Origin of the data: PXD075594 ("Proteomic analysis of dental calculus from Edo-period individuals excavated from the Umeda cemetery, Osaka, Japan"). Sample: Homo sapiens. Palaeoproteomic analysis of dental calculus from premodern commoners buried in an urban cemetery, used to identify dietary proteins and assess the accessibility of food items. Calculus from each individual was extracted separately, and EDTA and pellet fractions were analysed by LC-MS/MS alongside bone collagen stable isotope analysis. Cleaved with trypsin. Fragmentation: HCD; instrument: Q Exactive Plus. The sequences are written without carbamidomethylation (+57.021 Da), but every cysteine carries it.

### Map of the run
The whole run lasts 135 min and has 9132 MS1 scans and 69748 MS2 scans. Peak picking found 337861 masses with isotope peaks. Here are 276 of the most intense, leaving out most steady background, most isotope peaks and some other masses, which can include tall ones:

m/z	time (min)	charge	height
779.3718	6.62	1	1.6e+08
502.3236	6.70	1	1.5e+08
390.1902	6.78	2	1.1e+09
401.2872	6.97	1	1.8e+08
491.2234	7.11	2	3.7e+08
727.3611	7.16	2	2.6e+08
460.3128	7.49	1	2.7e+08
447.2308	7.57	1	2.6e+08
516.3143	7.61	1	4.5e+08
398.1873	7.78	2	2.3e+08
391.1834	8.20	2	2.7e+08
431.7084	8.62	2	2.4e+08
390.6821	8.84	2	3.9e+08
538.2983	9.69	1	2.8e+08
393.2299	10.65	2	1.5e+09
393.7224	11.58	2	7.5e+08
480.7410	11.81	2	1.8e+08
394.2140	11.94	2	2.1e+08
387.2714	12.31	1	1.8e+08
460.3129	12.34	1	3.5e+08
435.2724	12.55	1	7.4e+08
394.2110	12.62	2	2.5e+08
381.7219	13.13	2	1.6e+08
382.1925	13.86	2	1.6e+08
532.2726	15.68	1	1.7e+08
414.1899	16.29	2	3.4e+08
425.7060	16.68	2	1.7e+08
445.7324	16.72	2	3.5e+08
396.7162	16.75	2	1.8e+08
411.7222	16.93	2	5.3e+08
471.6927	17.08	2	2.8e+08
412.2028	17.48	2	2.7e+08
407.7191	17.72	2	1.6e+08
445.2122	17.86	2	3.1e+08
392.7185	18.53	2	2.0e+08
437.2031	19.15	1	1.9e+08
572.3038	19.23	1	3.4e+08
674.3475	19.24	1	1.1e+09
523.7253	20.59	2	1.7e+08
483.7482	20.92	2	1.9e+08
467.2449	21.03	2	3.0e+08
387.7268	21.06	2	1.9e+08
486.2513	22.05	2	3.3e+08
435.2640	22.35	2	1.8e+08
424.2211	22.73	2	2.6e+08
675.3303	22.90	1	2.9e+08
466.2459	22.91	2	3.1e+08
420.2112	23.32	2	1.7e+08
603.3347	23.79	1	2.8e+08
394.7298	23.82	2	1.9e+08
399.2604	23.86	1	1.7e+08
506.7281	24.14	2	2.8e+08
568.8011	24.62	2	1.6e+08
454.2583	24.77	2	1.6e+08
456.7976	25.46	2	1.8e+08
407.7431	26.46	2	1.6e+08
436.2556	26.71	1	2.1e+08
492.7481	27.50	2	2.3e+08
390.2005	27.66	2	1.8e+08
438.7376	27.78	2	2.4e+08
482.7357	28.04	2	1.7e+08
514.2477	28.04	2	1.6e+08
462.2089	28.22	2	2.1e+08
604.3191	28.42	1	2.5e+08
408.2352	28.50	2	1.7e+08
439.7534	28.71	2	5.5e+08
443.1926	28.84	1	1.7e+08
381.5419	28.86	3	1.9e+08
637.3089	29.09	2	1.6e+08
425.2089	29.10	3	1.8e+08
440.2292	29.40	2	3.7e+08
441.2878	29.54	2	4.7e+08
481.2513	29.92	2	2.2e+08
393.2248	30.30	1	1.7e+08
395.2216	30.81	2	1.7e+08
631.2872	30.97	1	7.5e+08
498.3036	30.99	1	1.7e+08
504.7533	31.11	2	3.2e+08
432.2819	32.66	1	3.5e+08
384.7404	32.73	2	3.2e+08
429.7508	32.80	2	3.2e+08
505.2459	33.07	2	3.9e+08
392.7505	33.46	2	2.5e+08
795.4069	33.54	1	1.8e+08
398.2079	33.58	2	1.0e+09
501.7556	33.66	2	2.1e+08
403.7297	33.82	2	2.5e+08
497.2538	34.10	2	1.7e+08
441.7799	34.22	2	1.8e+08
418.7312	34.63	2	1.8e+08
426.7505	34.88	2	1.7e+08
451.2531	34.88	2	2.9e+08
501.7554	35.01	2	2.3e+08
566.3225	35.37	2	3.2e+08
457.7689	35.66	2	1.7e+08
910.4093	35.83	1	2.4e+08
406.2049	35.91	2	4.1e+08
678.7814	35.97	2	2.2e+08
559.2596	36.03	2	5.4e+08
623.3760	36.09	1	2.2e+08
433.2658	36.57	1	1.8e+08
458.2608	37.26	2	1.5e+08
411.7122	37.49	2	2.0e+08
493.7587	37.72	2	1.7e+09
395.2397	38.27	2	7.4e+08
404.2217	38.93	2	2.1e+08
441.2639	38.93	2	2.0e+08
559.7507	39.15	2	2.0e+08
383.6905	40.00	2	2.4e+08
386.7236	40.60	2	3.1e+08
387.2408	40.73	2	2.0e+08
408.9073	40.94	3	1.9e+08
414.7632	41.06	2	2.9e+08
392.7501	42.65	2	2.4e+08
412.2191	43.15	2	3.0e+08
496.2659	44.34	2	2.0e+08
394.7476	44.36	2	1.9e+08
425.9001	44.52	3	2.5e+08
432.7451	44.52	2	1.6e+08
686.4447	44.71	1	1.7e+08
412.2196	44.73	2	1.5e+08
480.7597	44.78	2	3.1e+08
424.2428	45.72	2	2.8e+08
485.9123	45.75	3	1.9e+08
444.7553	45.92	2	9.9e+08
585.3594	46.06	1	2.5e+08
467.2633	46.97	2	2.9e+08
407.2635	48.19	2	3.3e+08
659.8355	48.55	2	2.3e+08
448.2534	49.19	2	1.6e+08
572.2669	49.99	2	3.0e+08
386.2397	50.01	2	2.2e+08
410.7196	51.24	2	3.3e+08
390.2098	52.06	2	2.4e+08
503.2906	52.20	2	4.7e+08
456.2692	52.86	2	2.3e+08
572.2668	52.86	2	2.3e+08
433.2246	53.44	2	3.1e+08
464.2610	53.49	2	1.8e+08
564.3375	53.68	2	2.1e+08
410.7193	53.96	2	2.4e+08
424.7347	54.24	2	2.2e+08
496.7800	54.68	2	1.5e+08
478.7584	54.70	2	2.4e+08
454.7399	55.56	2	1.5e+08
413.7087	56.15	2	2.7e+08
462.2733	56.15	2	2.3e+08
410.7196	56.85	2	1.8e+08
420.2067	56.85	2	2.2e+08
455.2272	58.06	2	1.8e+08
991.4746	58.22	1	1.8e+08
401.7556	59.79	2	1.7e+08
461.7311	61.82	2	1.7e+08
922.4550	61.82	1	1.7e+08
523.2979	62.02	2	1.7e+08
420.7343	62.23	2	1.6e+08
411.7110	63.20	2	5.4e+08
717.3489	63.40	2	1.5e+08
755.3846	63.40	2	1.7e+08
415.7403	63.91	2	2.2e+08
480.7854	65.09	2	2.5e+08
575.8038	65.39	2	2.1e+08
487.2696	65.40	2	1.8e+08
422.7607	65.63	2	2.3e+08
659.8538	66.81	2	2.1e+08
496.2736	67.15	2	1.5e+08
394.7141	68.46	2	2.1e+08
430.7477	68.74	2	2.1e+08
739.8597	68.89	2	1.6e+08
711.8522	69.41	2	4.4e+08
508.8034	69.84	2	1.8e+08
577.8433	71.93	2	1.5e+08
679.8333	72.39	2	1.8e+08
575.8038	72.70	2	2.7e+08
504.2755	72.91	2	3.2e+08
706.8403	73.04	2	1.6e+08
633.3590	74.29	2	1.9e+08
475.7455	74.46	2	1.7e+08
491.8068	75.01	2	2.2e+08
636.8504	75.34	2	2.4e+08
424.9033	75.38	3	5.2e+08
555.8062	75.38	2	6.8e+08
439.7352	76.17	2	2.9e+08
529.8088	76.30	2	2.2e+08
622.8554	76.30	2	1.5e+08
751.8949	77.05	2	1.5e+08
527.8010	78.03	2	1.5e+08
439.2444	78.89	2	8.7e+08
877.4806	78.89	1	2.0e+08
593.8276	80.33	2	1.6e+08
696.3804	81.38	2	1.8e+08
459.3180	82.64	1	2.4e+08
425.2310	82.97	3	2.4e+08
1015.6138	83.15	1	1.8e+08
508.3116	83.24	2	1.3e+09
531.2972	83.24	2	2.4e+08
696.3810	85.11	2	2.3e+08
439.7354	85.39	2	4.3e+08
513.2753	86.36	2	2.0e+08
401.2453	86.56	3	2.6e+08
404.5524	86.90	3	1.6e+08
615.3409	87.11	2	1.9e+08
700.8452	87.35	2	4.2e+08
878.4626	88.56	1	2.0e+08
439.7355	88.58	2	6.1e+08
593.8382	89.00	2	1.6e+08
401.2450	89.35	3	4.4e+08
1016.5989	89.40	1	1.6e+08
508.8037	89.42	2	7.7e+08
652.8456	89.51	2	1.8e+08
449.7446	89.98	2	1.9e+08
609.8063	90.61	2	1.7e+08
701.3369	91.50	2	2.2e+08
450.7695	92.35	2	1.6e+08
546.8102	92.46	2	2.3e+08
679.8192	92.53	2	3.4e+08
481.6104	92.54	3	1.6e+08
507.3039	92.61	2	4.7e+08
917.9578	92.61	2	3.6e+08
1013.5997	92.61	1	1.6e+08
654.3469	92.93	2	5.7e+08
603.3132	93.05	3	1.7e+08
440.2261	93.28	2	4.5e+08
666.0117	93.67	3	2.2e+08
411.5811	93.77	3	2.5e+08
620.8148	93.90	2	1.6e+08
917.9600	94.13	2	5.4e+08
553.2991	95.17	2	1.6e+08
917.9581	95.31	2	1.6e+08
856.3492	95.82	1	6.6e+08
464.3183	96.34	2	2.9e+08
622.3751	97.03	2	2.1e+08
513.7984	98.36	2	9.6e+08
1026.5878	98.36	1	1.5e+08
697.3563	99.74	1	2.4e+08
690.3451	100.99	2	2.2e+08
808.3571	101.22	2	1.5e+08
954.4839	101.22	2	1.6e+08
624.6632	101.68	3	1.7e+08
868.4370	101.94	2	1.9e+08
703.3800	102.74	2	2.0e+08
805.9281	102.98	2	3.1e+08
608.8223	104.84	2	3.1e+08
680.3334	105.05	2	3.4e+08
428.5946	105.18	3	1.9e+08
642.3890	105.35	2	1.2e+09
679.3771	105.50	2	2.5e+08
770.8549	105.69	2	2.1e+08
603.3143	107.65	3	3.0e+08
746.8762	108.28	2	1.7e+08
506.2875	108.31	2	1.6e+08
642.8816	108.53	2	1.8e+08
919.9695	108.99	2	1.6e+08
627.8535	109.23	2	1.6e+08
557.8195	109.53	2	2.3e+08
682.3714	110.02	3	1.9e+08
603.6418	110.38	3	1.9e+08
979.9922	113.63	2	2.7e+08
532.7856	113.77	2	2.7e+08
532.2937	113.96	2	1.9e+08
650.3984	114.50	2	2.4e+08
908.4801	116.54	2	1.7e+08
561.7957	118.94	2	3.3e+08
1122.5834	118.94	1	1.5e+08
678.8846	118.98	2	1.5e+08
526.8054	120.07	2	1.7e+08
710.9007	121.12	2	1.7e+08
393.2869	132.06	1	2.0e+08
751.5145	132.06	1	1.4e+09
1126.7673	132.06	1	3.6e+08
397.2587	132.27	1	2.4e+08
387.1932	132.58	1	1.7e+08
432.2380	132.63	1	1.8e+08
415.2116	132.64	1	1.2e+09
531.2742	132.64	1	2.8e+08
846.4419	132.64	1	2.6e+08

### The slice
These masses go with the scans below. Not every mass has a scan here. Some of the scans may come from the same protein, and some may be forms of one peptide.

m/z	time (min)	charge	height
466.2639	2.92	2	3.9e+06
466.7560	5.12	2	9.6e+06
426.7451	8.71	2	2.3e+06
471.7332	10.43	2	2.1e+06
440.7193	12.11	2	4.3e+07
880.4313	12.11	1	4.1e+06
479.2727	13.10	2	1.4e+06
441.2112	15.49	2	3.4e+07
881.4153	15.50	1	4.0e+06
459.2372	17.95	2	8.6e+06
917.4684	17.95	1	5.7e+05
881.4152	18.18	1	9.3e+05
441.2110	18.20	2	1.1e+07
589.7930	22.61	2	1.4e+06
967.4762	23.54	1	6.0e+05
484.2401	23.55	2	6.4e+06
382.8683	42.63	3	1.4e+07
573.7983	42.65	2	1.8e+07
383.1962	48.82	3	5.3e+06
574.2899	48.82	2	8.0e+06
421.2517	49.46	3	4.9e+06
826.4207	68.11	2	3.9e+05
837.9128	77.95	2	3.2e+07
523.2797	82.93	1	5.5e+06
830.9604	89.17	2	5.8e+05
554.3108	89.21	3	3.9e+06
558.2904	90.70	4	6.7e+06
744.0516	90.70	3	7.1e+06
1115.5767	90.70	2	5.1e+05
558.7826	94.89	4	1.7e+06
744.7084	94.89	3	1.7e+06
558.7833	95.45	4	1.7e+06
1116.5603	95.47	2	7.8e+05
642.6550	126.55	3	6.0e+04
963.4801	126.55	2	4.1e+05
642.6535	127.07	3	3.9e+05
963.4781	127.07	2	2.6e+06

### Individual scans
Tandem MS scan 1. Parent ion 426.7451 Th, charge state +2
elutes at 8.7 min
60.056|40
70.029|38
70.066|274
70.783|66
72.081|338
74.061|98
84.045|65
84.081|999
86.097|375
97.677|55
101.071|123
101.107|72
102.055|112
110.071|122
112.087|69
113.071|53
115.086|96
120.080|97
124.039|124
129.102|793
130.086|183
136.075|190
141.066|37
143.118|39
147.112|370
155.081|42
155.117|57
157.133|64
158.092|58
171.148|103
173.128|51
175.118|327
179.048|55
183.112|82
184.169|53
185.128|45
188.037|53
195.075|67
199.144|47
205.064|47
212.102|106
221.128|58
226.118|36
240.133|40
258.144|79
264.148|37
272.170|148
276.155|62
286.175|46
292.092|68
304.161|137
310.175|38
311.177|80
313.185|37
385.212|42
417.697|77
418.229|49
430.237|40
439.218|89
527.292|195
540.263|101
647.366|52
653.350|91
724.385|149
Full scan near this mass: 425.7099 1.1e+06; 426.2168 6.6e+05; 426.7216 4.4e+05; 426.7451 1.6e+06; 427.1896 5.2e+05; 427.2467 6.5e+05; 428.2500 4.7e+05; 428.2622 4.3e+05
Candidate: KAITYEK
Confidence: very likely, 95%
Other candidates: none
Fragment matches: Imm-K-NH3 at 84.08, y1-H2O at 129.10, Imm-L/I at 86.10, y1 at 147.11, Imm-Y at 136.08, y1-NH3 at 130.09, y6 at 724.39, Imm-E at 102.06, y4 at 540.26, Imm-T at 74.06, y5 at 653.35, y3 at 439.22, b2-NH3 at 183.11, y2-H2O at 258.14, a1 at 101.11, Imm-E-H2O at 84.05, y2 at 276.16, parent-NH3^2 at 418.23, int(AIT) at 286.18

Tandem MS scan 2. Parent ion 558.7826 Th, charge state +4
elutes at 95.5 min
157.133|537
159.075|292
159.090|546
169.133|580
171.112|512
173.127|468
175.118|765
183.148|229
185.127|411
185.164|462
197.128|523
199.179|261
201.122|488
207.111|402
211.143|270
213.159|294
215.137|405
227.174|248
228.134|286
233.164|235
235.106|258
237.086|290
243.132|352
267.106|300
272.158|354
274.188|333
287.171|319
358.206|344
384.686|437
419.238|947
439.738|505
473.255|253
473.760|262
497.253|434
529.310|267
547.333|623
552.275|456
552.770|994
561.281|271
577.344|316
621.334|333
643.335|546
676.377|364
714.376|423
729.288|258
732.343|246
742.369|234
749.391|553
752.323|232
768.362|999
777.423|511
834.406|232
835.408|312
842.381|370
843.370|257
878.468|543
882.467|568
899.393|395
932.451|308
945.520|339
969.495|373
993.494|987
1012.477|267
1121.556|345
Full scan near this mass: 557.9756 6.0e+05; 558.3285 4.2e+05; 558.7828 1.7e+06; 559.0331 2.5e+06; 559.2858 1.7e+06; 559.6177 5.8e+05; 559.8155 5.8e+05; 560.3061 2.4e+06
Candidate: GIWEHQ(deam)FLVQN(deam)TTEKPFR
Confidence: very likely, 95%
Other candidates: none
Fragment matches: y9-NH3^2 at 552.77, y8 at 993.49, y3 at 419.24, y1 at 175.12, y4 at 547.33, Imm-W at 159.09, y7 at 878.47, b2 at 171.11, y6 at 777.42, y7^2 at 439.74, y9-H2O^2 at 552.28, y8^2 at 497.25, b7 at 899.39, y5 at 676.38, y9 at 1121.56, y9^2 at 561.28, b8 at 1012.48

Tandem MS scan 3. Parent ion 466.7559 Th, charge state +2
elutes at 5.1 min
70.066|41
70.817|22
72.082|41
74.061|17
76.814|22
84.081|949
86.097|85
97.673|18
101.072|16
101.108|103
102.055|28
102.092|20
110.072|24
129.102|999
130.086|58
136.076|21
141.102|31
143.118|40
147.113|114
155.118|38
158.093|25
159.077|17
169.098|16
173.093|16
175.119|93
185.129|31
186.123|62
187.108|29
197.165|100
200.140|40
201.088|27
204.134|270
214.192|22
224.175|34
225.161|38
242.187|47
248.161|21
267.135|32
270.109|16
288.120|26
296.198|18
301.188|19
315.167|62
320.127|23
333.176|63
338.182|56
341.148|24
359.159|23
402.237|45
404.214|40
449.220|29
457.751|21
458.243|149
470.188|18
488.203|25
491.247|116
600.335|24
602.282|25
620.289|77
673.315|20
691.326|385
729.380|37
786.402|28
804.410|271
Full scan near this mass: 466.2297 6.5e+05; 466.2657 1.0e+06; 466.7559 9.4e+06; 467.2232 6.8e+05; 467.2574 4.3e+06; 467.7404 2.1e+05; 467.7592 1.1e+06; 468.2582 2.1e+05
Candidate: KLAESAQ(deam)GK
Confidence: near certain, 99%
Other candidates: none
Fragment matches: y1-H2O at 129.10, Imm-K-NH3 at 84.08, y7 at 691.33, y8 at 804.41, y2 at 204.13, parent-NH3^2 at 458.24, y5 at 491.25, y1 at 147.11, a1 at 101.11, Imm-L/I at 86.10, y6 at 620.29, y3 at 333.18, y3-H2O at 315.17, y2-H2O at 186.12, y1-NH3 at 130.09, b2 at 242.19, y4 at 404.21, b2-NH3 at 225.16, b7 at 729.38, b2-H2O at 224.18, y2-NH3 at 187.11, b8 at 786.40, Imm-E at 102.06, int(AES) at 288.12, y6-H2O at 602.28, b6 at 600.34, int(AESA) at 359.16, a2 at 214.19, parent-H2O^2 at 457.75, y7-H2O at 673.32, b3-NH3 at 296.20, int(AES-H2O) at 270.11

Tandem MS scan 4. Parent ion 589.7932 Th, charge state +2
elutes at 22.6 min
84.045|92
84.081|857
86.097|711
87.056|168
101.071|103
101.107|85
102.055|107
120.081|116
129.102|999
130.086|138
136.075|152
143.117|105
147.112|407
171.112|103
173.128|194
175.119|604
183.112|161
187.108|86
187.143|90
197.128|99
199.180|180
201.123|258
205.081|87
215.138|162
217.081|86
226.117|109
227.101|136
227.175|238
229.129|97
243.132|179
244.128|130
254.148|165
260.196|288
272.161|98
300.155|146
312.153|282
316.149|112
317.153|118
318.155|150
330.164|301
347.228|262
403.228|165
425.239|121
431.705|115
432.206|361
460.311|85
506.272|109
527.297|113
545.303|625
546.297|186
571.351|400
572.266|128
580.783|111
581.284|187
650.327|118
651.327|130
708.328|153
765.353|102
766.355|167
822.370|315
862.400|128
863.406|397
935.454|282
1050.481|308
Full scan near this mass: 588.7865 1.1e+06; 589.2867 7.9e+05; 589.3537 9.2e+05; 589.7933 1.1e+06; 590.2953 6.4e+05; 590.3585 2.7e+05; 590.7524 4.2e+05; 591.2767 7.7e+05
Candidate: KDINSW(diox)VER
Confidence: likely, 80%
Other candidates: none
Fragment matches: Imm-K-NH3 at 84.08, Imm-L/I at 86.10, y1 at 175.12, y6 at 822.37, y8 at 1050.48, y7 at 935.45, Imm-N at 87.06, y3 at 403.23, y5 at 708.33, b2-NH3 at 227.10, b2 at 244.13, parent-H2O^2 at 580.78, b2-H2O at 226.12, Imm-E at 102.06, Imm-E-H2O at 84.05, a1 at 101.11

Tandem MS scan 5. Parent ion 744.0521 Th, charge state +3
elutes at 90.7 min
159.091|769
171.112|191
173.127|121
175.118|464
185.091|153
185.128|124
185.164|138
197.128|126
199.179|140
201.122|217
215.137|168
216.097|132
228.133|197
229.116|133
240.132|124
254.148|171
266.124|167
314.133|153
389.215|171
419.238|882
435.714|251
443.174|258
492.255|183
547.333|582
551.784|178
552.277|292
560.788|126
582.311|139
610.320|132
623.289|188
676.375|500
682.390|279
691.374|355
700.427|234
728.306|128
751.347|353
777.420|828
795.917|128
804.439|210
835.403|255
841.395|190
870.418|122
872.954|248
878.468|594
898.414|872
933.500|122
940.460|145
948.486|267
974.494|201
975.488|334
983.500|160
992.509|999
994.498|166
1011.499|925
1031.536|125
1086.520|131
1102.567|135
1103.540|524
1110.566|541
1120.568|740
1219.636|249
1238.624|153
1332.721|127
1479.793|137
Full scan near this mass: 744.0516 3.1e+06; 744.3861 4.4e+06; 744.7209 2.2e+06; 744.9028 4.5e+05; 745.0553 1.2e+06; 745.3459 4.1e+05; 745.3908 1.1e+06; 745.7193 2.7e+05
Compared with scan 2, this peptide measures about 1.97 Da lighter. The peaks in common include that scan's b2, y1, y3, y4, y5, y6 and y7.
Candidate: GIWEHQFLVQNTTEKPFR
Confidence: near certain, 99%
Other candidates: none
Fragment matches: y8 at 992.51, b8 at 1011.50, y3 at 419.24, b7 at 898.41, y6 at 777.42, Imm-W at 159.09, y9 at 1120.57, y7 at 878.47, y4 at 547.33, b9 at 1110.57, y9-NH3 at 1103.54, y5 at 676.38, y1 at 175.12, b6 at 751.35, y8-NH3 at 975.49, y9-NH3^2 at 552.28, y10 at 1219.64, y14^2 at 872.95, y8-H2O at 974.49, int(VQ) at 228.13, b2 at 171.11, b5 at 623.29, y9-H2O^2 at 551.78, y6^2 at 389.22, int(HQ) at 266.12, a8 at 983.50, b10 at 1238.62, y12 at 1479.79, y9-H2O at 1102.57, y10^2 at 610.32, int(NT) at 216.10, y13-NH3^2 at 795.92, y11 at 1332.72, y9^2 at 560.79, a7 at 870.42

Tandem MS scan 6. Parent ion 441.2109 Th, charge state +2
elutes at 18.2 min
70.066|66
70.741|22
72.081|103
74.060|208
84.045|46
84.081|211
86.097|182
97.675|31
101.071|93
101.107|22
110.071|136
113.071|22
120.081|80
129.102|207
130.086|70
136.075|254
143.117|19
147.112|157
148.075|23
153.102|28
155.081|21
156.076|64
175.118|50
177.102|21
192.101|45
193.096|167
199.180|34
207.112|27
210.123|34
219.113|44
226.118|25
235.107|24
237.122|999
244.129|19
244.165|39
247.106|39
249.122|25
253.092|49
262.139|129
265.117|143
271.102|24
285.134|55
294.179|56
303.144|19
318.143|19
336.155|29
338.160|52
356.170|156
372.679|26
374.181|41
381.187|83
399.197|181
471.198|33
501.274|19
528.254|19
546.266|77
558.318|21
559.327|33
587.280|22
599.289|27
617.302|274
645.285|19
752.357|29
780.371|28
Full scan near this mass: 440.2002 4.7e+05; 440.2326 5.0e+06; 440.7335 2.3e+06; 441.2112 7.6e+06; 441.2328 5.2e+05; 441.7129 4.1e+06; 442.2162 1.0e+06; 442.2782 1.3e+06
Candidate: TYAFHN(deam)K
Confidence: near certain, 99%
Other candidates: none
Fragment matches: a2 at 237.12, y5 at 617.30, Imm-Y at 136.08, Imm-K-NH3 at 84.08, a1 at 74.06, y1-H2O at 129.10, y3 at 399.20, y1 at 147.11, int(AFH) at 356.17, b2 at 265.12, Imm-H at 110.07, y2 at 262.14, y3-H2O at 381.19, Imm-F at 120.08, y4 at 546.27, y1-NH3 at 130.09, int(FH) at 285.13, int(HN(deam)) at 253.09, int(AF) at 219.11, b2-H2O at 247.11, int(AFHN(deam)) at 471.20, b3 at 336.16, y6 at 780.37, int(YA-CO) at 207.11, int(YA) at 235.11, Imm-K at 101.11, y2-H2O at 244.13, b3-H2O at 318.14, y4-H2O at 528.25

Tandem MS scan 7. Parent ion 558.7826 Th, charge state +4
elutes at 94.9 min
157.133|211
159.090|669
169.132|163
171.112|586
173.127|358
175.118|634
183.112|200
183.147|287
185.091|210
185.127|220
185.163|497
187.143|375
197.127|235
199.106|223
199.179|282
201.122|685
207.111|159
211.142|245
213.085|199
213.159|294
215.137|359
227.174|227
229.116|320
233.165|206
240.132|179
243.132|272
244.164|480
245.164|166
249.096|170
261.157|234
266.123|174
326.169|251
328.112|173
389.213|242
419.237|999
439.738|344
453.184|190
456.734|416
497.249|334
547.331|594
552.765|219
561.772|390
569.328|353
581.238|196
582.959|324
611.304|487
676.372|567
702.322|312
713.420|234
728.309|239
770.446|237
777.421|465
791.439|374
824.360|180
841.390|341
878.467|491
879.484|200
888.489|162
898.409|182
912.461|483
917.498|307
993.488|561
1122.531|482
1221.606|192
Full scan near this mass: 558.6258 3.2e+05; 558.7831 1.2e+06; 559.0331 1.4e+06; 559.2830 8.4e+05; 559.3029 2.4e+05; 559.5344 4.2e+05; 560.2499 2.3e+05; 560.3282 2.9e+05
Same precursor as scan 2. A modification may sit on another residue here, which would move the fragments between the two sites. Recurring here: that scan's y3, y4, y5, y6, y7, y7^2, y8 and y8^2.
Candidate: GIWEHQFLVQ(deam)N(deam)TTEKPFR
Confidence: near certain, 99%
Other candidates: none
Fragment matches: y3 at 419.24, int(VQ(deam)-CO) at 201.12, Imm-W at 159.09, y1 at 175.12, y4 at 547.33, b2 at 171.11, y5 at 676.37, y8 at 993.49, int(LV-CO) at 185.16, y7 at 878.47, y10^2 at 611.30, y9 at 1122.53, y6 at 777.42, y9^2 at 561.77, y7^2 at 439.74, y8^2 at 497.25, y14^3 at 582.96, int(VQ(deam)) at 229.12, int(LV) at 213.16, y6^2 at 389.21, int(FL) at 261.16, y9-H2O^2 at 552.77, int(FL-CO) at 233.17, y4^3 at 183.11, y10 at 1221.61, int(WEH) at 453.18, b7 at 898.41, int(HQ) at 266.12

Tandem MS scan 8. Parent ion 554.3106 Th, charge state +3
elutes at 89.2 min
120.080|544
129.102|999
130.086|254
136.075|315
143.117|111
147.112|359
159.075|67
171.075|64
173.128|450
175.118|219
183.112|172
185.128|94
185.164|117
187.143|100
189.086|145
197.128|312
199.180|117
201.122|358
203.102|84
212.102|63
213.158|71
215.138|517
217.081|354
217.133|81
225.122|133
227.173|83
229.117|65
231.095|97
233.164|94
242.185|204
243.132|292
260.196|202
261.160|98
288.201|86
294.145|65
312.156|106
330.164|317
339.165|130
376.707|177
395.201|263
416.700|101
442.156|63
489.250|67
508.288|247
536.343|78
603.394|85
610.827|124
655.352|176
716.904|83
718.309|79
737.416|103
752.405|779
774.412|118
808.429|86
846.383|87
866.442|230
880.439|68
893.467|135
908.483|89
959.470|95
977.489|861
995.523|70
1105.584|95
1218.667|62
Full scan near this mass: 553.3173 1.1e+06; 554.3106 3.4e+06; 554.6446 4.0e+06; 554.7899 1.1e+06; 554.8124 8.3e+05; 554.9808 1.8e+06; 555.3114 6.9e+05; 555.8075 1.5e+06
Candidate: ISEILKPNDDYLLK
Confidence: near certain, 99%
Other candidates: none
Fragment matches: y1-H2O at 129.10, y8 at 977.49, a2 at 173.13, y1 at 147.11, b2 at 201.12, b3 at 330.16, Imm-Y at 136.08, y1-NH3 at 130.09, y2-H2O at 242.19, y2 at 260.20, b2-H2O at 183.11, y13^2 at 774.41, b3-H2O at 312.16, y3^2 at 187.14, y8-H2O at 959.47, y9 at 1105.58, y4 at 536.34, y7 at 880.44, y8^2 at 489.25, int(PNDD) at 442.16, y10 at 1218.67

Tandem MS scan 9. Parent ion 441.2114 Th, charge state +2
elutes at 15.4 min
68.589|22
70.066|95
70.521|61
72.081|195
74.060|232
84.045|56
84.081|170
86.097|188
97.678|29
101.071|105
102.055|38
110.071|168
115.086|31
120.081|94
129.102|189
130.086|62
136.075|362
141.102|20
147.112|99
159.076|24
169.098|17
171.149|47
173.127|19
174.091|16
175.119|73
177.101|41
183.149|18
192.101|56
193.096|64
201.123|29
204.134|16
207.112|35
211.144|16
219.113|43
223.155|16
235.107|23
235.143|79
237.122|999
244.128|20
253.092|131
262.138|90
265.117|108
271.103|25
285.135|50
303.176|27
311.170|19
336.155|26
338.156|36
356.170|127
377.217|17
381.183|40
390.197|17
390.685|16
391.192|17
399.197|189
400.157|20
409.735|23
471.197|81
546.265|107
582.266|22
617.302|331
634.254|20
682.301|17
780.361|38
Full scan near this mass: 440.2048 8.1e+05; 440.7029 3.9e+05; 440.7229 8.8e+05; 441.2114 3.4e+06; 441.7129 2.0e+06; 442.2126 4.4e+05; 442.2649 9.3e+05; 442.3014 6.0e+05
The same precursor as scan 6, but 3 min earlier. Recurring here: that scan's b2, b3, y1, y2, y3, y4, y5 and y6.
Candidate: TYAFHN(deam)K
Confidence: near certain, 99%
Other candidates: none
Fragment matches: a2 at 237.12, Imm-Y at 136.08, y5 at 617.30, a1 at 74.06, y3 at 399.20, y1-H2O at 129.10, Imm-K-NH3 at 84.08, Imm-H at 110.07, int(HN(deam)) at 253.09, int(AFH) at 356.17, b2 at 265.12, y4 at 546.27, y1 at 147.11, Imm-F at 120.08, y2 at 262.14, int(AFHN(deam)) at 471.20, y1-NH3 at 130.09, int(FH) at 285.14, int(AF) at 219.11, y6 at 780.36, int(YA-CO) at 207.11, b3 at 336.16, int(YA) at 235.11, y2-H2O at 244.13, int(FHN(deam)) at 400.16, y6^2 at 390.69

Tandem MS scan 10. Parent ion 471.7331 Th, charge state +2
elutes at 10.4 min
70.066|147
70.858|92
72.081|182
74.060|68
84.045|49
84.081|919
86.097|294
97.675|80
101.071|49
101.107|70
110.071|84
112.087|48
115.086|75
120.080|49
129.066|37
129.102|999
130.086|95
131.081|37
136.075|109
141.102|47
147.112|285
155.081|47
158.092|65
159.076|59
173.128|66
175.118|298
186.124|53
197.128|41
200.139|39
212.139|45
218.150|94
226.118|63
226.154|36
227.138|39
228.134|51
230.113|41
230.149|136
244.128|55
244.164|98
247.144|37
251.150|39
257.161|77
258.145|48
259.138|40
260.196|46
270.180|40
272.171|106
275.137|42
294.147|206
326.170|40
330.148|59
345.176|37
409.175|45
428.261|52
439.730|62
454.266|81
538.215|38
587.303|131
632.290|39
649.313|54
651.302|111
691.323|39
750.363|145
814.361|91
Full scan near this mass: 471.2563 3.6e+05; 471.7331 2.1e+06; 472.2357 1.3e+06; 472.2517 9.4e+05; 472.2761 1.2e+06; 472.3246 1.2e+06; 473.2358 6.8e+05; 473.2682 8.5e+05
Candidate: KYLEDM(ox)K
Confidence: near certain, 99%
Other candidates: none
Fragment matches: y1-H2O at 129.10, Imm-K-NH3 at 84.08, Imm-L/I at 86.10, y1 at 147.11, y2 at 294.15, y6-CH4SO at 750.36, y2-CH4SO at 230.15, y5-CH4SO at 587.30, y5 at 651.30, Imm-Y at 136.08, y1-NH3 at 130.09, y6 at 814.36, a1 at 101.11, parent-CH4SO^2 at 439.73, b5 at 649.31, Imm-E-H2O at 84.05, y3 at 409.18, b2-NH3 at 275.14, b4-NH3^2 at 259.14, b5-NH3 at 632.29, y4 at 538.22, y3-CH4SO at 345.18

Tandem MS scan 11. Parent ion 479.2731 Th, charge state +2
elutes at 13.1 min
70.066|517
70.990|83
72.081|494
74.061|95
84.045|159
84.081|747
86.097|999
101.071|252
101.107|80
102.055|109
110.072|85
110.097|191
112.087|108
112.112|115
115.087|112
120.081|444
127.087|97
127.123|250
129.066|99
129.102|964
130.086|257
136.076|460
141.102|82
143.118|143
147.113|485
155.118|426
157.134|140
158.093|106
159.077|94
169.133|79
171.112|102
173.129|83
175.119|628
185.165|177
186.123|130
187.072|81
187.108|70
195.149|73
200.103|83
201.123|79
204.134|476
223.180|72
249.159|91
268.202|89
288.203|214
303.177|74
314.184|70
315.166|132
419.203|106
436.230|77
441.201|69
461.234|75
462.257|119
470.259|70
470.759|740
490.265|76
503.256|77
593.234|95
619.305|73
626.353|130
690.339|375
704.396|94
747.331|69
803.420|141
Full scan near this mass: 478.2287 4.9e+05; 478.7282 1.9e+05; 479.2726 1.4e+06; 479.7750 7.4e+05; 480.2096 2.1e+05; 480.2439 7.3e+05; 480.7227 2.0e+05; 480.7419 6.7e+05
Candidate: (+26)-KLAESAQGK
Confidence: very likely, 90%
Other candidates: none
Fragment matches: Imm-L/I at 86.10, y1-H2O at 129.10, Imm-K-NH3 at 84.08, parent-NH3^2 at 470.76, y1 at 147.11, y2 at 204.13, b1 at 155.12, y7 at 690.34, y1-NH3 at 130.09, Imm-Q at 101.07, a1 at 127.12, Imm-E-H2O at 84.05, y8 at 803.42, y3-NH3 at 315.17, y2-H2O at 186.12, b6 at 626.35, Imm-E at 102.06, b2 at 268.20, Imm-K at 101.11, y5 at 490.27, y6 at 619.31, y2-NH3 at 187.11, y3-H2O at 314.18

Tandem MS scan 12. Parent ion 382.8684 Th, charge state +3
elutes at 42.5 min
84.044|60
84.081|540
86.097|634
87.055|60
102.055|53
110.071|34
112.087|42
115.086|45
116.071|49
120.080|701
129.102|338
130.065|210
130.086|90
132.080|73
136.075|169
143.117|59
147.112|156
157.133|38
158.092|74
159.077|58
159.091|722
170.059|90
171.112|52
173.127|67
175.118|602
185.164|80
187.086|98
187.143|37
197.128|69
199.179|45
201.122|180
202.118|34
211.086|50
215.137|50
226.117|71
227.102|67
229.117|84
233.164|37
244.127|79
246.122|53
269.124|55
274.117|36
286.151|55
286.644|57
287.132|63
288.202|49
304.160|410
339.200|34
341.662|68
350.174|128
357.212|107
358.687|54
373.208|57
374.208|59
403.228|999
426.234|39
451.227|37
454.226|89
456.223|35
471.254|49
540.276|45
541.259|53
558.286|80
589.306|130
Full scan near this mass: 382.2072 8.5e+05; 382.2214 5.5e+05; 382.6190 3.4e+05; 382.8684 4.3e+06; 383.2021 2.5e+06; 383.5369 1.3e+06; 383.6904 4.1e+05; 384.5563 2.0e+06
Candidate: KDINSWVER
Confidence: near certain, 99%
Other candidates: none
Fragment matches: y3 at 403.23, Imm-W at 159.09, Imm-L/I at 86.10, y1 at 175.12, Imm-K-NH3 at 84.08, y2 at 304.16, int(DI-CO) at 201.12, y4 at 589.31, b3 at 357.21, b4-NH3 at 454.23, int(DI) at 229.12, b5 at 558.29, b2 at 244.13, y1-NH3 at 158.09, b2-H2O at 226.12, b2-NH3 at 227.10, y2-NH3 at 287.13, Imm-E-H2O at 84.04, Imm-N at 87.06, y4-NH3^2 at 286.64, y2-H2O at 286.15, Imm-E at 102.06, b5-NH3 at 541.26, int(SW-CO) at 246.12, b4 at 471.25, b5-H2O at 540.28, Imm-R-NH3 at 112.09, int(SW) at 274.12, y3^2 at 202.12, b3-H2O at 339.20

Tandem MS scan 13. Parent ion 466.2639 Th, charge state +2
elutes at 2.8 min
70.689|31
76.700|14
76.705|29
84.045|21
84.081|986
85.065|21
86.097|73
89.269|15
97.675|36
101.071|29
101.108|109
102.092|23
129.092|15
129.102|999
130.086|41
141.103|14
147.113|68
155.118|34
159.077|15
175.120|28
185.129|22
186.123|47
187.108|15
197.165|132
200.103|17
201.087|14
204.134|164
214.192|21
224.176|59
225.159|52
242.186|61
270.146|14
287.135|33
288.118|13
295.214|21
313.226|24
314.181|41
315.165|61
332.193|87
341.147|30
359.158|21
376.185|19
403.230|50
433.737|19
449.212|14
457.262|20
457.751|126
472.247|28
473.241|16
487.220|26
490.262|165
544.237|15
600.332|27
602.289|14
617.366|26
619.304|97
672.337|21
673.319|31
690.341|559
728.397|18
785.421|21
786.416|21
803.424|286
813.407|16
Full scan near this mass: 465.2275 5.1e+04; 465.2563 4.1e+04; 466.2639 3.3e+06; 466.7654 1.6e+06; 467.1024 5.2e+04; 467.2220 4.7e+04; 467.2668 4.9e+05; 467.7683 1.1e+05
Against scan 3, this peptide measures about 0.98 Da lighter. Shared peaks include that scan's b2, b6, y1 and y2. Shifted by that mass: that scan's b7 to 728.40, b8 to 785.42, y3 to 332.19, y4 to 403.23, y5 to 490.26.
Candidate: KLAESAQGK
Confidence: near certain, 99%
Other candidates: none
Fragment matches: y1-H2O at 129.10, Imm-K-NH3 at 84.08, y7 at 690.34, y8 at 803.42, y5 at 490.26, y2 at 204.13, parent-NH3^2 at 457.75, a1 at 101.11, y6 at 619.30, y3 at 332.19, Imm-L/I at 86.10, y1 at 147.11, y3-NH3 at 315.17, b2 at 242.19, b2-H2O at 224.18, b2-NH3 at 225.16, y4 at 403.23, y2-H2O at 186.12, y3-H2O at 314.18, y1-NH3 at 130.09, int(SAQ) at 287.14, y7-NH3 at 673.32, Imm-Q at 101.07, y5-H2O at 472.25, b6 at 600.33, b3 at 313.23, int(LA) at 185.13, int(AESA) at 359.16, Imm-E-H2O at 84.05, y7-H2O at 672.34, b8 at 785.42, a2 at 214.19, b3-H2O at 295.21, parent-H2O^2 at 457.26, b7 at 728.40, int(AQ) at 200.10, y2-NH3 at 187.11, int(SA) at 159.08, int(AE) at 201.09, int(AES) at 288.12

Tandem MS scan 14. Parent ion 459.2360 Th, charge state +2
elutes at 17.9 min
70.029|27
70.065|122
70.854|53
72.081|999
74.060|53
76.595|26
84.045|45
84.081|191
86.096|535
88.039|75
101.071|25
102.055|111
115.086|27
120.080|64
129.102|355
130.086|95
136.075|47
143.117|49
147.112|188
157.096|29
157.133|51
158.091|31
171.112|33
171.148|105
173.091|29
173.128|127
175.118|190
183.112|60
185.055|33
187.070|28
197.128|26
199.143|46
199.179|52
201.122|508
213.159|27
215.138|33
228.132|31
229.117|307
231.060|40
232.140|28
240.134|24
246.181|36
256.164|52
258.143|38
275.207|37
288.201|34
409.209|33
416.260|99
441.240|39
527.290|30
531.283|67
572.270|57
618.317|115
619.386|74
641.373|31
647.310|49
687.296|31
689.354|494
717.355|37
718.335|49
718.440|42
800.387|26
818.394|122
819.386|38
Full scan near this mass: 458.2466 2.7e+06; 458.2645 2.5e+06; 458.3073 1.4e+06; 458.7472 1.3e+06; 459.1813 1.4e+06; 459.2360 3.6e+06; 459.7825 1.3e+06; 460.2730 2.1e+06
Candidate: VEASDQIR
Confidence: near certain, 99%
Other candidates: none
Fragment matches: Imm-V at 72.08, Imm-L/I at 86.10, a2 at 201.12, y6 at 689.35, b2 at 229.12, y1 at 175.12, y7 at 818.39, y5 at 618.32, Imm-E at 102.06, y3 at 416.26, Imm-D at 88.04, y4 at 531.28, Imm-E-H2O at 84.05, y2 at 288.20, y1-NH3 at 158.09, y7-H2O at 800.39, Imm-Q at 101.07

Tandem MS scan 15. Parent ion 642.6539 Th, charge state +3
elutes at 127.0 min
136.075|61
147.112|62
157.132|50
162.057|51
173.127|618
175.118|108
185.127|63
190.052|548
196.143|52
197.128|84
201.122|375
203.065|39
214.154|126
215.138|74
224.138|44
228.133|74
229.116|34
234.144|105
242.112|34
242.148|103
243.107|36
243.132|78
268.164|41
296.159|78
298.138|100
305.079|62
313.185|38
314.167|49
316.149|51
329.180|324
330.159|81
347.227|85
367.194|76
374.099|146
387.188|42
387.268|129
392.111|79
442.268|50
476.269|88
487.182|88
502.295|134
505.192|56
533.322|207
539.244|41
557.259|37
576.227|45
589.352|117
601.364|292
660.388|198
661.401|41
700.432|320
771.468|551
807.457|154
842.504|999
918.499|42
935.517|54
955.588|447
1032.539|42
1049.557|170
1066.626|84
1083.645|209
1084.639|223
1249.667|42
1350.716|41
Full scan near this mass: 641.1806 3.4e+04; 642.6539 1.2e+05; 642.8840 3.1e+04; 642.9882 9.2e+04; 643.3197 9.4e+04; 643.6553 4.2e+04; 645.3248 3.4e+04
Candidate: (ac)-M(ox)DSLATSINQFALELSK
Confidence: near certain, 99%
Other candidates: none
Fragment matches: b1 at 190.05, y6 at 660.39, y9 at 1049.56, y7 at 807.46, b3-H2O at 374.10, y5 at 589.35, y2 at 234.14, int(DSL-H2O) at 298.14, y4 at 476.27, b4-H2O at 487.18, y3 at 347.23, b3 at 392.11, int(ALE-H2O) at 296.16, b2 at 305.08, y1 at 147.11, b4 at 505.19, y8 at 935.52, int(DSL) at 316.15, a1 at 162.06, int(ALE) at 314.17, b5 at 576.23, y11 at 1249.67, y9-NH3 at 1032.54, int(DSLA) at 387.19, y12 at 1350.72

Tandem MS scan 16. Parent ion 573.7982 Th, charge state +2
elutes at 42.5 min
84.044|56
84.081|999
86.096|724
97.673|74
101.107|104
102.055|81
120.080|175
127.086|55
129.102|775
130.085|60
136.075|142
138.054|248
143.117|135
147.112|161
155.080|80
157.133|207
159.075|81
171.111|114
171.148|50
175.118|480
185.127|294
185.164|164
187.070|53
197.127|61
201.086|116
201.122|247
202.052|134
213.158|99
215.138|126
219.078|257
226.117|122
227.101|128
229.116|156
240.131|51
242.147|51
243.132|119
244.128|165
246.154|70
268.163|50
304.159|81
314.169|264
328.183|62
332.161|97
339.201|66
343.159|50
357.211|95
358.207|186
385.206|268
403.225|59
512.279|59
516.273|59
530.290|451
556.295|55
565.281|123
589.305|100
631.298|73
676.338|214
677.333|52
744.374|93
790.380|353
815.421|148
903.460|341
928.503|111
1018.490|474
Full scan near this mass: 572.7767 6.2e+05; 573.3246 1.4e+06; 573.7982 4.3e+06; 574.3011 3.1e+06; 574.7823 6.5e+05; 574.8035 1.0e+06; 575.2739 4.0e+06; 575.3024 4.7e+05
Same neutral mass as scan 12, at another charge and at about the same time. Shared peaks include that scan's b2, b3, y1, y2, y3 and y4.
Candidate: KDINSWVER
Confidence: near certain, 99%
Other candidates: none
Fragment matches: Imm-K-NH3 at 84.08, Imm-L/I at 86.10, y1 at 175.12, y8 at 1018.49, y6 at 790.38, y7 at 903.46, y5 at 676.34, b2 at 244.13, b2-NH3 at 227.10, parent-NH3^2 at 565.28, b2-H2O at 226.12, a1 at 101.11, y4 at 589.31, b3 at 357.21, y2 at 304.16, Imm-E at 102.06, b3-H2O at 339.20, y3 at 403.23, Imm-E-H2O at 84.04, int(DIN) at 343.16

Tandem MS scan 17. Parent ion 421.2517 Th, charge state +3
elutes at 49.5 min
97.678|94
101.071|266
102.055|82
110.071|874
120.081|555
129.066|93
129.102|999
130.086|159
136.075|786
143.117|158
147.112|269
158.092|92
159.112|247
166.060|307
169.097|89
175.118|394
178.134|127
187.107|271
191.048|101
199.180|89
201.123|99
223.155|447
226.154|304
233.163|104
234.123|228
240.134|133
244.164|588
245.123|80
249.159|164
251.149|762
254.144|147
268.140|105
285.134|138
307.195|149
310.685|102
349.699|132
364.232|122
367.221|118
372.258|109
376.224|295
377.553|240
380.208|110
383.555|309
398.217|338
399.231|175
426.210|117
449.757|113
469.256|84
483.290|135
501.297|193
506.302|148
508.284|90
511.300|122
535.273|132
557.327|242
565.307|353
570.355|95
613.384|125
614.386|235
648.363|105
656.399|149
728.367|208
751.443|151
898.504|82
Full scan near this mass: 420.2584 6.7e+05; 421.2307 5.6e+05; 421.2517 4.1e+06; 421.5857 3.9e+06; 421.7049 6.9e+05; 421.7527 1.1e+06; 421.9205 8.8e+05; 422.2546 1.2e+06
Candidate: LHIFHIEKPK
Confidence: near certain, 99%
Other candidates: none
Fragment matches: y1-H2O at 129.10, Imm-H at 110.07, b2 at 251.15, y2 at 244.16, Imm-F at 120.08, a2 at 223.16, int(HIF) at 398.22, y9^3 at 383.56, y2-H2O at 226.15, y6^2 at 376.22, y1 at 147.11, y5 at 614.39, y4 at 501.30, y1-NH3 at 130.09, y6 at 751.44, y8^2 at 506.30, y4-H2O at 483.29, int(HIFH) at 535.27, b3 at 364.23, b4 at 511.30, y6-H2O^2 at 367.22, y7^2 at 449.76, y3 at 372.26, b5 at 648.36, int(HIEK) at 508.28, Imm-E at 102.06, y7 at 898.50

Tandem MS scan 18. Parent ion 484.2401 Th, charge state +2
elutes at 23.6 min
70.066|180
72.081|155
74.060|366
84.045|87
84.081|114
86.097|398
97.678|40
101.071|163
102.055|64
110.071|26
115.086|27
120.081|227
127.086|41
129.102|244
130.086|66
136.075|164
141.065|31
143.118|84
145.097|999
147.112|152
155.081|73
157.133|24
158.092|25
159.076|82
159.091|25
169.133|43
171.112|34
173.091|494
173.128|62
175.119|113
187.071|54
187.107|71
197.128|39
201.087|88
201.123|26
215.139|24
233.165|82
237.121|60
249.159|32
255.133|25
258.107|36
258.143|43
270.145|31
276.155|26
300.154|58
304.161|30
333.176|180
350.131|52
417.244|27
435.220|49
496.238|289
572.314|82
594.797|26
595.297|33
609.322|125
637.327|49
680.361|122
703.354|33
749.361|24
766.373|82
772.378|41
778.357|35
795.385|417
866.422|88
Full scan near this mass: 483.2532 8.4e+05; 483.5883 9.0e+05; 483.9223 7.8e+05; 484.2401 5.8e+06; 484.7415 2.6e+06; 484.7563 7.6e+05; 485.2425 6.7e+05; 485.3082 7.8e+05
Candidate: TAN(deam)AIYGEK
Confidence: near certain, 99%
Other candidates: none
Fragment matches: a2 at 145.10, b2 at 173.09, y7 at 795.39, Imm-L/I at 86.10, a1 at 74.06, y4 at 496.24, y1-H2O at 129.10, y3 at 333.18, Imm-Y at 136.08, y1 at 147.11, y5 at 609.32, y6 at 680.36, Imm-K-NH3 at 84.08, y8 at 866.42, Imm-E-H2O at 84.05, int(AN(deam)-CO) at 159.08, b2-H2O at 155.08, y1-NH3 at 130.09, Imm-E at 102.06, int(N(deam)AI) at 300.15, int(AN(deam)) at 187.07, int(YGE) at 350.13, y2-H2O at 258.14, int(AN(deam)A) at 258.11, y7-NH3 at 778.36, y2 at 276.16

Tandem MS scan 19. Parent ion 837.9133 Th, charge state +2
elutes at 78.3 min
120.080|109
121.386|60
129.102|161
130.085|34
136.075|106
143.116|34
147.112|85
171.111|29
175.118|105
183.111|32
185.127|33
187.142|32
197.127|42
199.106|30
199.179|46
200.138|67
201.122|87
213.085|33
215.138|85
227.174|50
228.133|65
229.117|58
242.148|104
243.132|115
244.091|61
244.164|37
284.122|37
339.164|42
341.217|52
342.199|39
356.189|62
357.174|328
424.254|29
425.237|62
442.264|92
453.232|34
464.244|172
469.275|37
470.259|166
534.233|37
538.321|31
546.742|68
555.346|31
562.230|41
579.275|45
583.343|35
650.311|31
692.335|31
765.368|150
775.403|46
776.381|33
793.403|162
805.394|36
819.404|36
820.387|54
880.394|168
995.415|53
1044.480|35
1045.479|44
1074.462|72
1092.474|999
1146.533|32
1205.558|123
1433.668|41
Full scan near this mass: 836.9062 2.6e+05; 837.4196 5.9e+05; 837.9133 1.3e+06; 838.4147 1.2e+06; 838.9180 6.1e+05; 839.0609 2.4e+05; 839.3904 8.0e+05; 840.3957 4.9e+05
Candidate: IQN(deam)LLPDDSVDSTTR
Confidence: very likely, 90%
Other candidates: IQ(deam)NLLPDDSVDSTTR, long shot, 5%
Fragment matches for the first candidate: y10 at 1092.47, b3 at 357.17, y4 at 464.24, y8 at 880.39, b4 at 470.26, y7 at 765.37, y11 at 1205.56, y1 at 175.12, b2 at 242.15, a4 at 442.26, int(N(deam)L-CO) at 201.12, y10-H2O at 1074.46, y10^2 at 546.74, int(QN(deam)) at 244.09, int(N(deam)L) at 229.12, y9 at 995.42, int(LL) at 227.17, int(LL-CO) at 199.18, y5 at 579.28, b3-H2O at 339.16, y13 at 1433.67, int(N(deam)LL) at 342.20, b5 at 583.34, b4-NH3 at 453.23, int(PD) at 213.09, a5 at 555.35

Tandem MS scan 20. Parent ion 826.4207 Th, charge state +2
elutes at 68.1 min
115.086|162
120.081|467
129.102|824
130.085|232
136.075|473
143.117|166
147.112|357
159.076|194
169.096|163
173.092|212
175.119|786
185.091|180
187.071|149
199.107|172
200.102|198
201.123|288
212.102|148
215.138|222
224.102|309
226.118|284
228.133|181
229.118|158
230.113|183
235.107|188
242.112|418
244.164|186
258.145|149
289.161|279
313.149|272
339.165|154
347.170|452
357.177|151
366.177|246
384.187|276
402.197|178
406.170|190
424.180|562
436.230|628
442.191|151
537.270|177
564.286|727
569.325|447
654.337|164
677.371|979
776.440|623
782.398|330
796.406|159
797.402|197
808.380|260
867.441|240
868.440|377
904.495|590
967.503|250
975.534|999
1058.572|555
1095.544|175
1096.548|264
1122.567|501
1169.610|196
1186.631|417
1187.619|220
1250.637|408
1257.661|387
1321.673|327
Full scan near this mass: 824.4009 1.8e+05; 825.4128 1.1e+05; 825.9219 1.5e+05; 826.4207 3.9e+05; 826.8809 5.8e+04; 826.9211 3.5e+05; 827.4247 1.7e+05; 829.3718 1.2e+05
Candidate: GTTAAQM(ox)AQVLQFNR
Confidence: very likely, 90%
Other candidates: none
Fragment matches: y8 at 975.53, y5 at 677.37, y1 at 175.12, y4 at 564.29, y3 at 436.23, y6 at 776.44, y7 at 904.50, y9-CH4SO at 1058.57, y9 at 1122.57, Imm-F at 120.08, b3-H2O at 242.11, y10-CH4SO at 1186.63, y10 at 1250.64, y11-CH4SO at 1257.66, y11 at 1321.67, y2 at 289.16, b5-H2O at 384.19, b4-H2O at 313.15, int(TA) at 173.09, int(AQ) at 200.10, b2 at 159.08, int(QV) at 228.13, b5 at 402.20

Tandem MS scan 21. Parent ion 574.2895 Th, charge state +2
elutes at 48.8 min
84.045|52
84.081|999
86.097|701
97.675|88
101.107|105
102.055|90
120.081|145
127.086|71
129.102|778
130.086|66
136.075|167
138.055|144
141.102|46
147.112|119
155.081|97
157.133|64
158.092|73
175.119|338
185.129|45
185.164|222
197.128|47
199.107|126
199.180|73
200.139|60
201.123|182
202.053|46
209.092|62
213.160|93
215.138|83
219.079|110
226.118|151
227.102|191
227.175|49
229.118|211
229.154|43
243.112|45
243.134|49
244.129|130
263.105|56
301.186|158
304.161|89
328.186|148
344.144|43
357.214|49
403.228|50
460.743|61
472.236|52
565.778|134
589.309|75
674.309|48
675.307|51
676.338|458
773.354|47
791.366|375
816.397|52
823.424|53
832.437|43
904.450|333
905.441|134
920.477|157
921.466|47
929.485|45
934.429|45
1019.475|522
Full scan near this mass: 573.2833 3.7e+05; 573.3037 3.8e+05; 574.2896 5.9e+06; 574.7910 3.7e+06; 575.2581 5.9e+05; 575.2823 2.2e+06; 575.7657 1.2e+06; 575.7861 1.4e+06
Relative to scan 12, this peptide measures about 0.98 Da heavier. The peaks in common include that scan's b2, b3, y1, y2, y3 and y4. Moved by the same mass: that scan's b4 to 472.24.
Candidate: KDIN(deam)SWVER
Confidence: near certain, 99%
Other candidates: none
Fragment matches: Imm-K-NH3 at 84.08, Imm-L/I at 86.10, y8 at 1019.48, y5 at 676.34, y6 at 791.37, y1 at 175.12, y7 at 904.45, int(DI) at 229.12, b2-NH3 at 227.10, int(DI-CO) at 201.12, b2-H2O at 226.12, parent-NH3^2 at 565.78, b2 at 244.13, a1 at 101.11, Imm-E at 102.06, y2 at 304.16, y4 at 589.31, y1-NH3 at 158.09, b4 at 472.24, Imm-E-H2O at 84.05, y3 at 403.23, b3 at 357.21, y6-H2O at 773.35, int(DIN(deam)) at 344.14

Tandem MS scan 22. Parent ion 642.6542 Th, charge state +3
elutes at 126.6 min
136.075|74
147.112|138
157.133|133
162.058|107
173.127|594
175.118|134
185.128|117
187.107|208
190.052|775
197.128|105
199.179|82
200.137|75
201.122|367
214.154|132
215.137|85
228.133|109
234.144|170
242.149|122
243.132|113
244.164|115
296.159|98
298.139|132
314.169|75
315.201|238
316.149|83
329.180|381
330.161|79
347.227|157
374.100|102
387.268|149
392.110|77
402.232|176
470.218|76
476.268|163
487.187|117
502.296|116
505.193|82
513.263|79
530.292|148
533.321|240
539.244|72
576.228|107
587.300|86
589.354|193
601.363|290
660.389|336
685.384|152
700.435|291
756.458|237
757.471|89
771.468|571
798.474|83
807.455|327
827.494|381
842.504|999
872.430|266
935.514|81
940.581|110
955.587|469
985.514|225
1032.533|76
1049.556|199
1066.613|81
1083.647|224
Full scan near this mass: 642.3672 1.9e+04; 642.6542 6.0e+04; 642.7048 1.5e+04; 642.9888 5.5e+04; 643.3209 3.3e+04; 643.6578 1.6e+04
The same precursor as scan 15 and at about the same time. The peaks in common include that scan's y2, y3, y4, y5, y6, y7, y8 and y9.
Candidate: (ac)-M(ox)DSLATSINQFALELSK
Confidence: near certain, 99%
Other candidates: none
Fragment matches: b1 at 190.05, y6 at 660.39, y7 at 807.46, y9 at 1049.56, y5 at 589.35, y2 at 234.14, y4 at 476.27, y3 at 347.23, y1 at 147.11, int(DSL-H2O) at 298.14, b4-H2O at 487.19, b5 at 576.23, a1 at 162.06, b3-H2O at 374.10, int(ALE-H2O) at 296.16, int(DSL) at 316.15, b4 at 505.19, y8 at 935.51, int(ELS) at 330.16, b3 at 392.11, y9-NH3 at 1032.53, int(ALE) at 314.17

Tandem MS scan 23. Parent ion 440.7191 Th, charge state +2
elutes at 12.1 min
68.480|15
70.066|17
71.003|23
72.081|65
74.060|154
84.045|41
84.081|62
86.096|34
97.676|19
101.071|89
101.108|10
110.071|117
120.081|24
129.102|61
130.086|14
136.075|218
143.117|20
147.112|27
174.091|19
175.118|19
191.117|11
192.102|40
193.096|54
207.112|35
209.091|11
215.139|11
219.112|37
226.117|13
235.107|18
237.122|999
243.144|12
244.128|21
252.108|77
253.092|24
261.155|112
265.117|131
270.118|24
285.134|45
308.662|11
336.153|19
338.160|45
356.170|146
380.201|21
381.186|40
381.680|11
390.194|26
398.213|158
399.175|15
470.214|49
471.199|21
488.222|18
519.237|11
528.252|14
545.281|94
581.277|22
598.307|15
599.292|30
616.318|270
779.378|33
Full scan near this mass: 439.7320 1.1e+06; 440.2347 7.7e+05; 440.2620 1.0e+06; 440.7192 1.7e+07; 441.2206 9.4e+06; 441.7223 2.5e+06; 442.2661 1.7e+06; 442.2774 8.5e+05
Relative to scan 6, this peptide measures about 0.98 Da lighter. Recurring here: that scan's b2, b3 and y1. Moved by the same mass: that scan's y2 to 261.16, y3 to 398.21, y4 to 545.28, y5 to 616.32, y6 to 779.38.
Candidate: TYAFHNK
Confidence: near certain, 99%
Other candidates: none
Fragment matches: a2 at 237.12, y5 at 616.32, Imm-Y at 136.08, y3 at 398.21, a1 at 74.06, int(AFH) at 356.17, b2 at 265.12, Imm-H at 110.07, y2 at 261.16, y4 at 545.28, int(HN) at 252.11, Imm-K-NH3 at 84.08, y1-H2O at 129.10, int(AFHN) at 470.21, int(FH) at 285.13, y3-NH3 at 381.19, int(AF) at 219.11, int(YA-CO) at 207.11, y6 at 779.38, y5-NH3 at 599.29, y1 at 147.11, y6^2 at 390.19, Imm-F at 120.08, y2-NH3 at 244.13, y3-H2O at 380.20, b3 at 336.15, int(YA) at 235.11, int(FHN) at 399.18, y1-NH3 at 130.09, y4-NH3 at 528.25, y2-H2O at 243.14, y6-NH3^2 at 381.68, int(YAFH) at 519.24, int(AF-CO) at 191.12, y5^2 at 308.66, Imm-K at 101.11

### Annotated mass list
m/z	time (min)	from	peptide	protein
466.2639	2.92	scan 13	KLAESAQGK	SERPINB10
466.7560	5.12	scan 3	KLAESAQ(deam)GK	SERPINB10
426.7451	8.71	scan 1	KAITYEK	SERPINB10 (or a close relative)
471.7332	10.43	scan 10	KYLEDM(ox)K	SERPINB10
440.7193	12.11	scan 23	TYAFHNK	SERPINB10
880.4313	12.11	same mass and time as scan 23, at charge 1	TYAFHNK	SERPINB10
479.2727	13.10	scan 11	(+26)-KLAESAQGK	SERPINB10
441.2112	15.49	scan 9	TYAFHN(deam)K	SERPINB10
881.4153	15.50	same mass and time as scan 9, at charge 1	TYAFHN(deam)K	SERPINB10
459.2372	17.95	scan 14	VEASDQIR	SERPINB10
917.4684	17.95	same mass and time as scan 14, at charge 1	VEASDQIR	SERPINB10
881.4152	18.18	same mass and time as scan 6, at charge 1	TYAFHN(deam)K	SERPINB10
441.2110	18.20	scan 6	TYAFHN(deam)K	SERPINB10
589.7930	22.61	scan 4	KDINSW(diox)VER (uncertain)	SERPINB10, if the peptide is right
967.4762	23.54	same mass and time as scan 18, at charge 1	TAN(deam)AIYGEK	SERPINB10
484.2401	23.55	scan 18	TAN(deam)AIYGEK	SERPINB10
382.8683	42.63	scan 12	KDINSWVER	SERPINB10
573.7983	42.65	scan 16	KDINSWVER	SERPINB10
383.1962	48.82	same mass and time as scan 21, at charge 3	KDIN(deam)SWVER	SERPINB10
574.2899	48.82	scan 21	KDIN(deam)SWVER	SERPINB10
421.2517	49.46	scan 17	LHIFHIEKPK	SERPINB10
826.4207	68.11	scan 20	GTTAAQM(ox)AQVLQFNR	SERPINB10
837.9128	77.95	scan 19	IQN(deam)LLPDDSVDSTTR (site uncertain)	SERPINB10
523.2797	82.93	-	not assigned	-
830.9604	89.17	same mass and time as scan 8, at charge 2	ISEILKPNDDYLLK	SERPINB10
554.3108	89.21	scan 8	ISEILKPNDDYLLK	SERPINB10
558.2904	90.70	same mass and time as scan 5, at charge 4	GIWEHQFLVQNTTEKPFR	SERPINB10
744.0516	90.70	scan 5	GIWEHQFLVQNTTEKPFR	SERPINB10
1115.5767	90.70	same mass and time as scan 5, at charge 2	GIWEHQFLVQNTTEKPFR	SERPINB10
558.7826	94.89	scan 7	GIWEHQFLVQ(deam)N(deam)TTEKPFR	SERPINB10
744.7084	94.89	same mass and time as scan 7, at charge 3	GIWEHQFLVQ(deam)N(deam)TTEKPFR	SERPINB10
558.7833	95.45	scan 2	GIWEHQ(deam)FLVQN(deam)TTEKPFR	SERPINB10
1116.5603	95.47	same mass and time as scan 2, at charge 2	GIWEHQ(deam)FLVQN(deam)TTEKPFR	SERPINB10
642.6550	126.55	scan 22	(ac)-M(ox)DSLATSINQFALELSK	SERPINB10
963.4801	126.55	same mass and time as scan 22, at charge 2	(ac)-M(ox)DSLATSINQFALELSK	SERPINB10
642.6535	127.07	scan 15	(ac)-M(ox)DSLATSINQFALELSK	SERPINB10
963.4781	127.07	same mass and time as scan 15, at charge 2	(ac)-M(ox)DSLATSINQFALELSK	SERPINB10

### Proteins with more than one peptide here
- Scans 1, 2, 3, 5, 6, 7, 8, 9, 10, 11, 12, 13, 14, 15, 16, 17, 18, 19, 20, 21, 22 and 23: 13 peptides of Serpin B10 (SERPINB10, P48595). These scans cover residues 1-26, 48-62, 96-131, 144-160, 166-180, 191-208, 226-235 and 266-272 of its 397 residues. 1 of the peptides could also come from a close relative. Scan 4 may belong here too.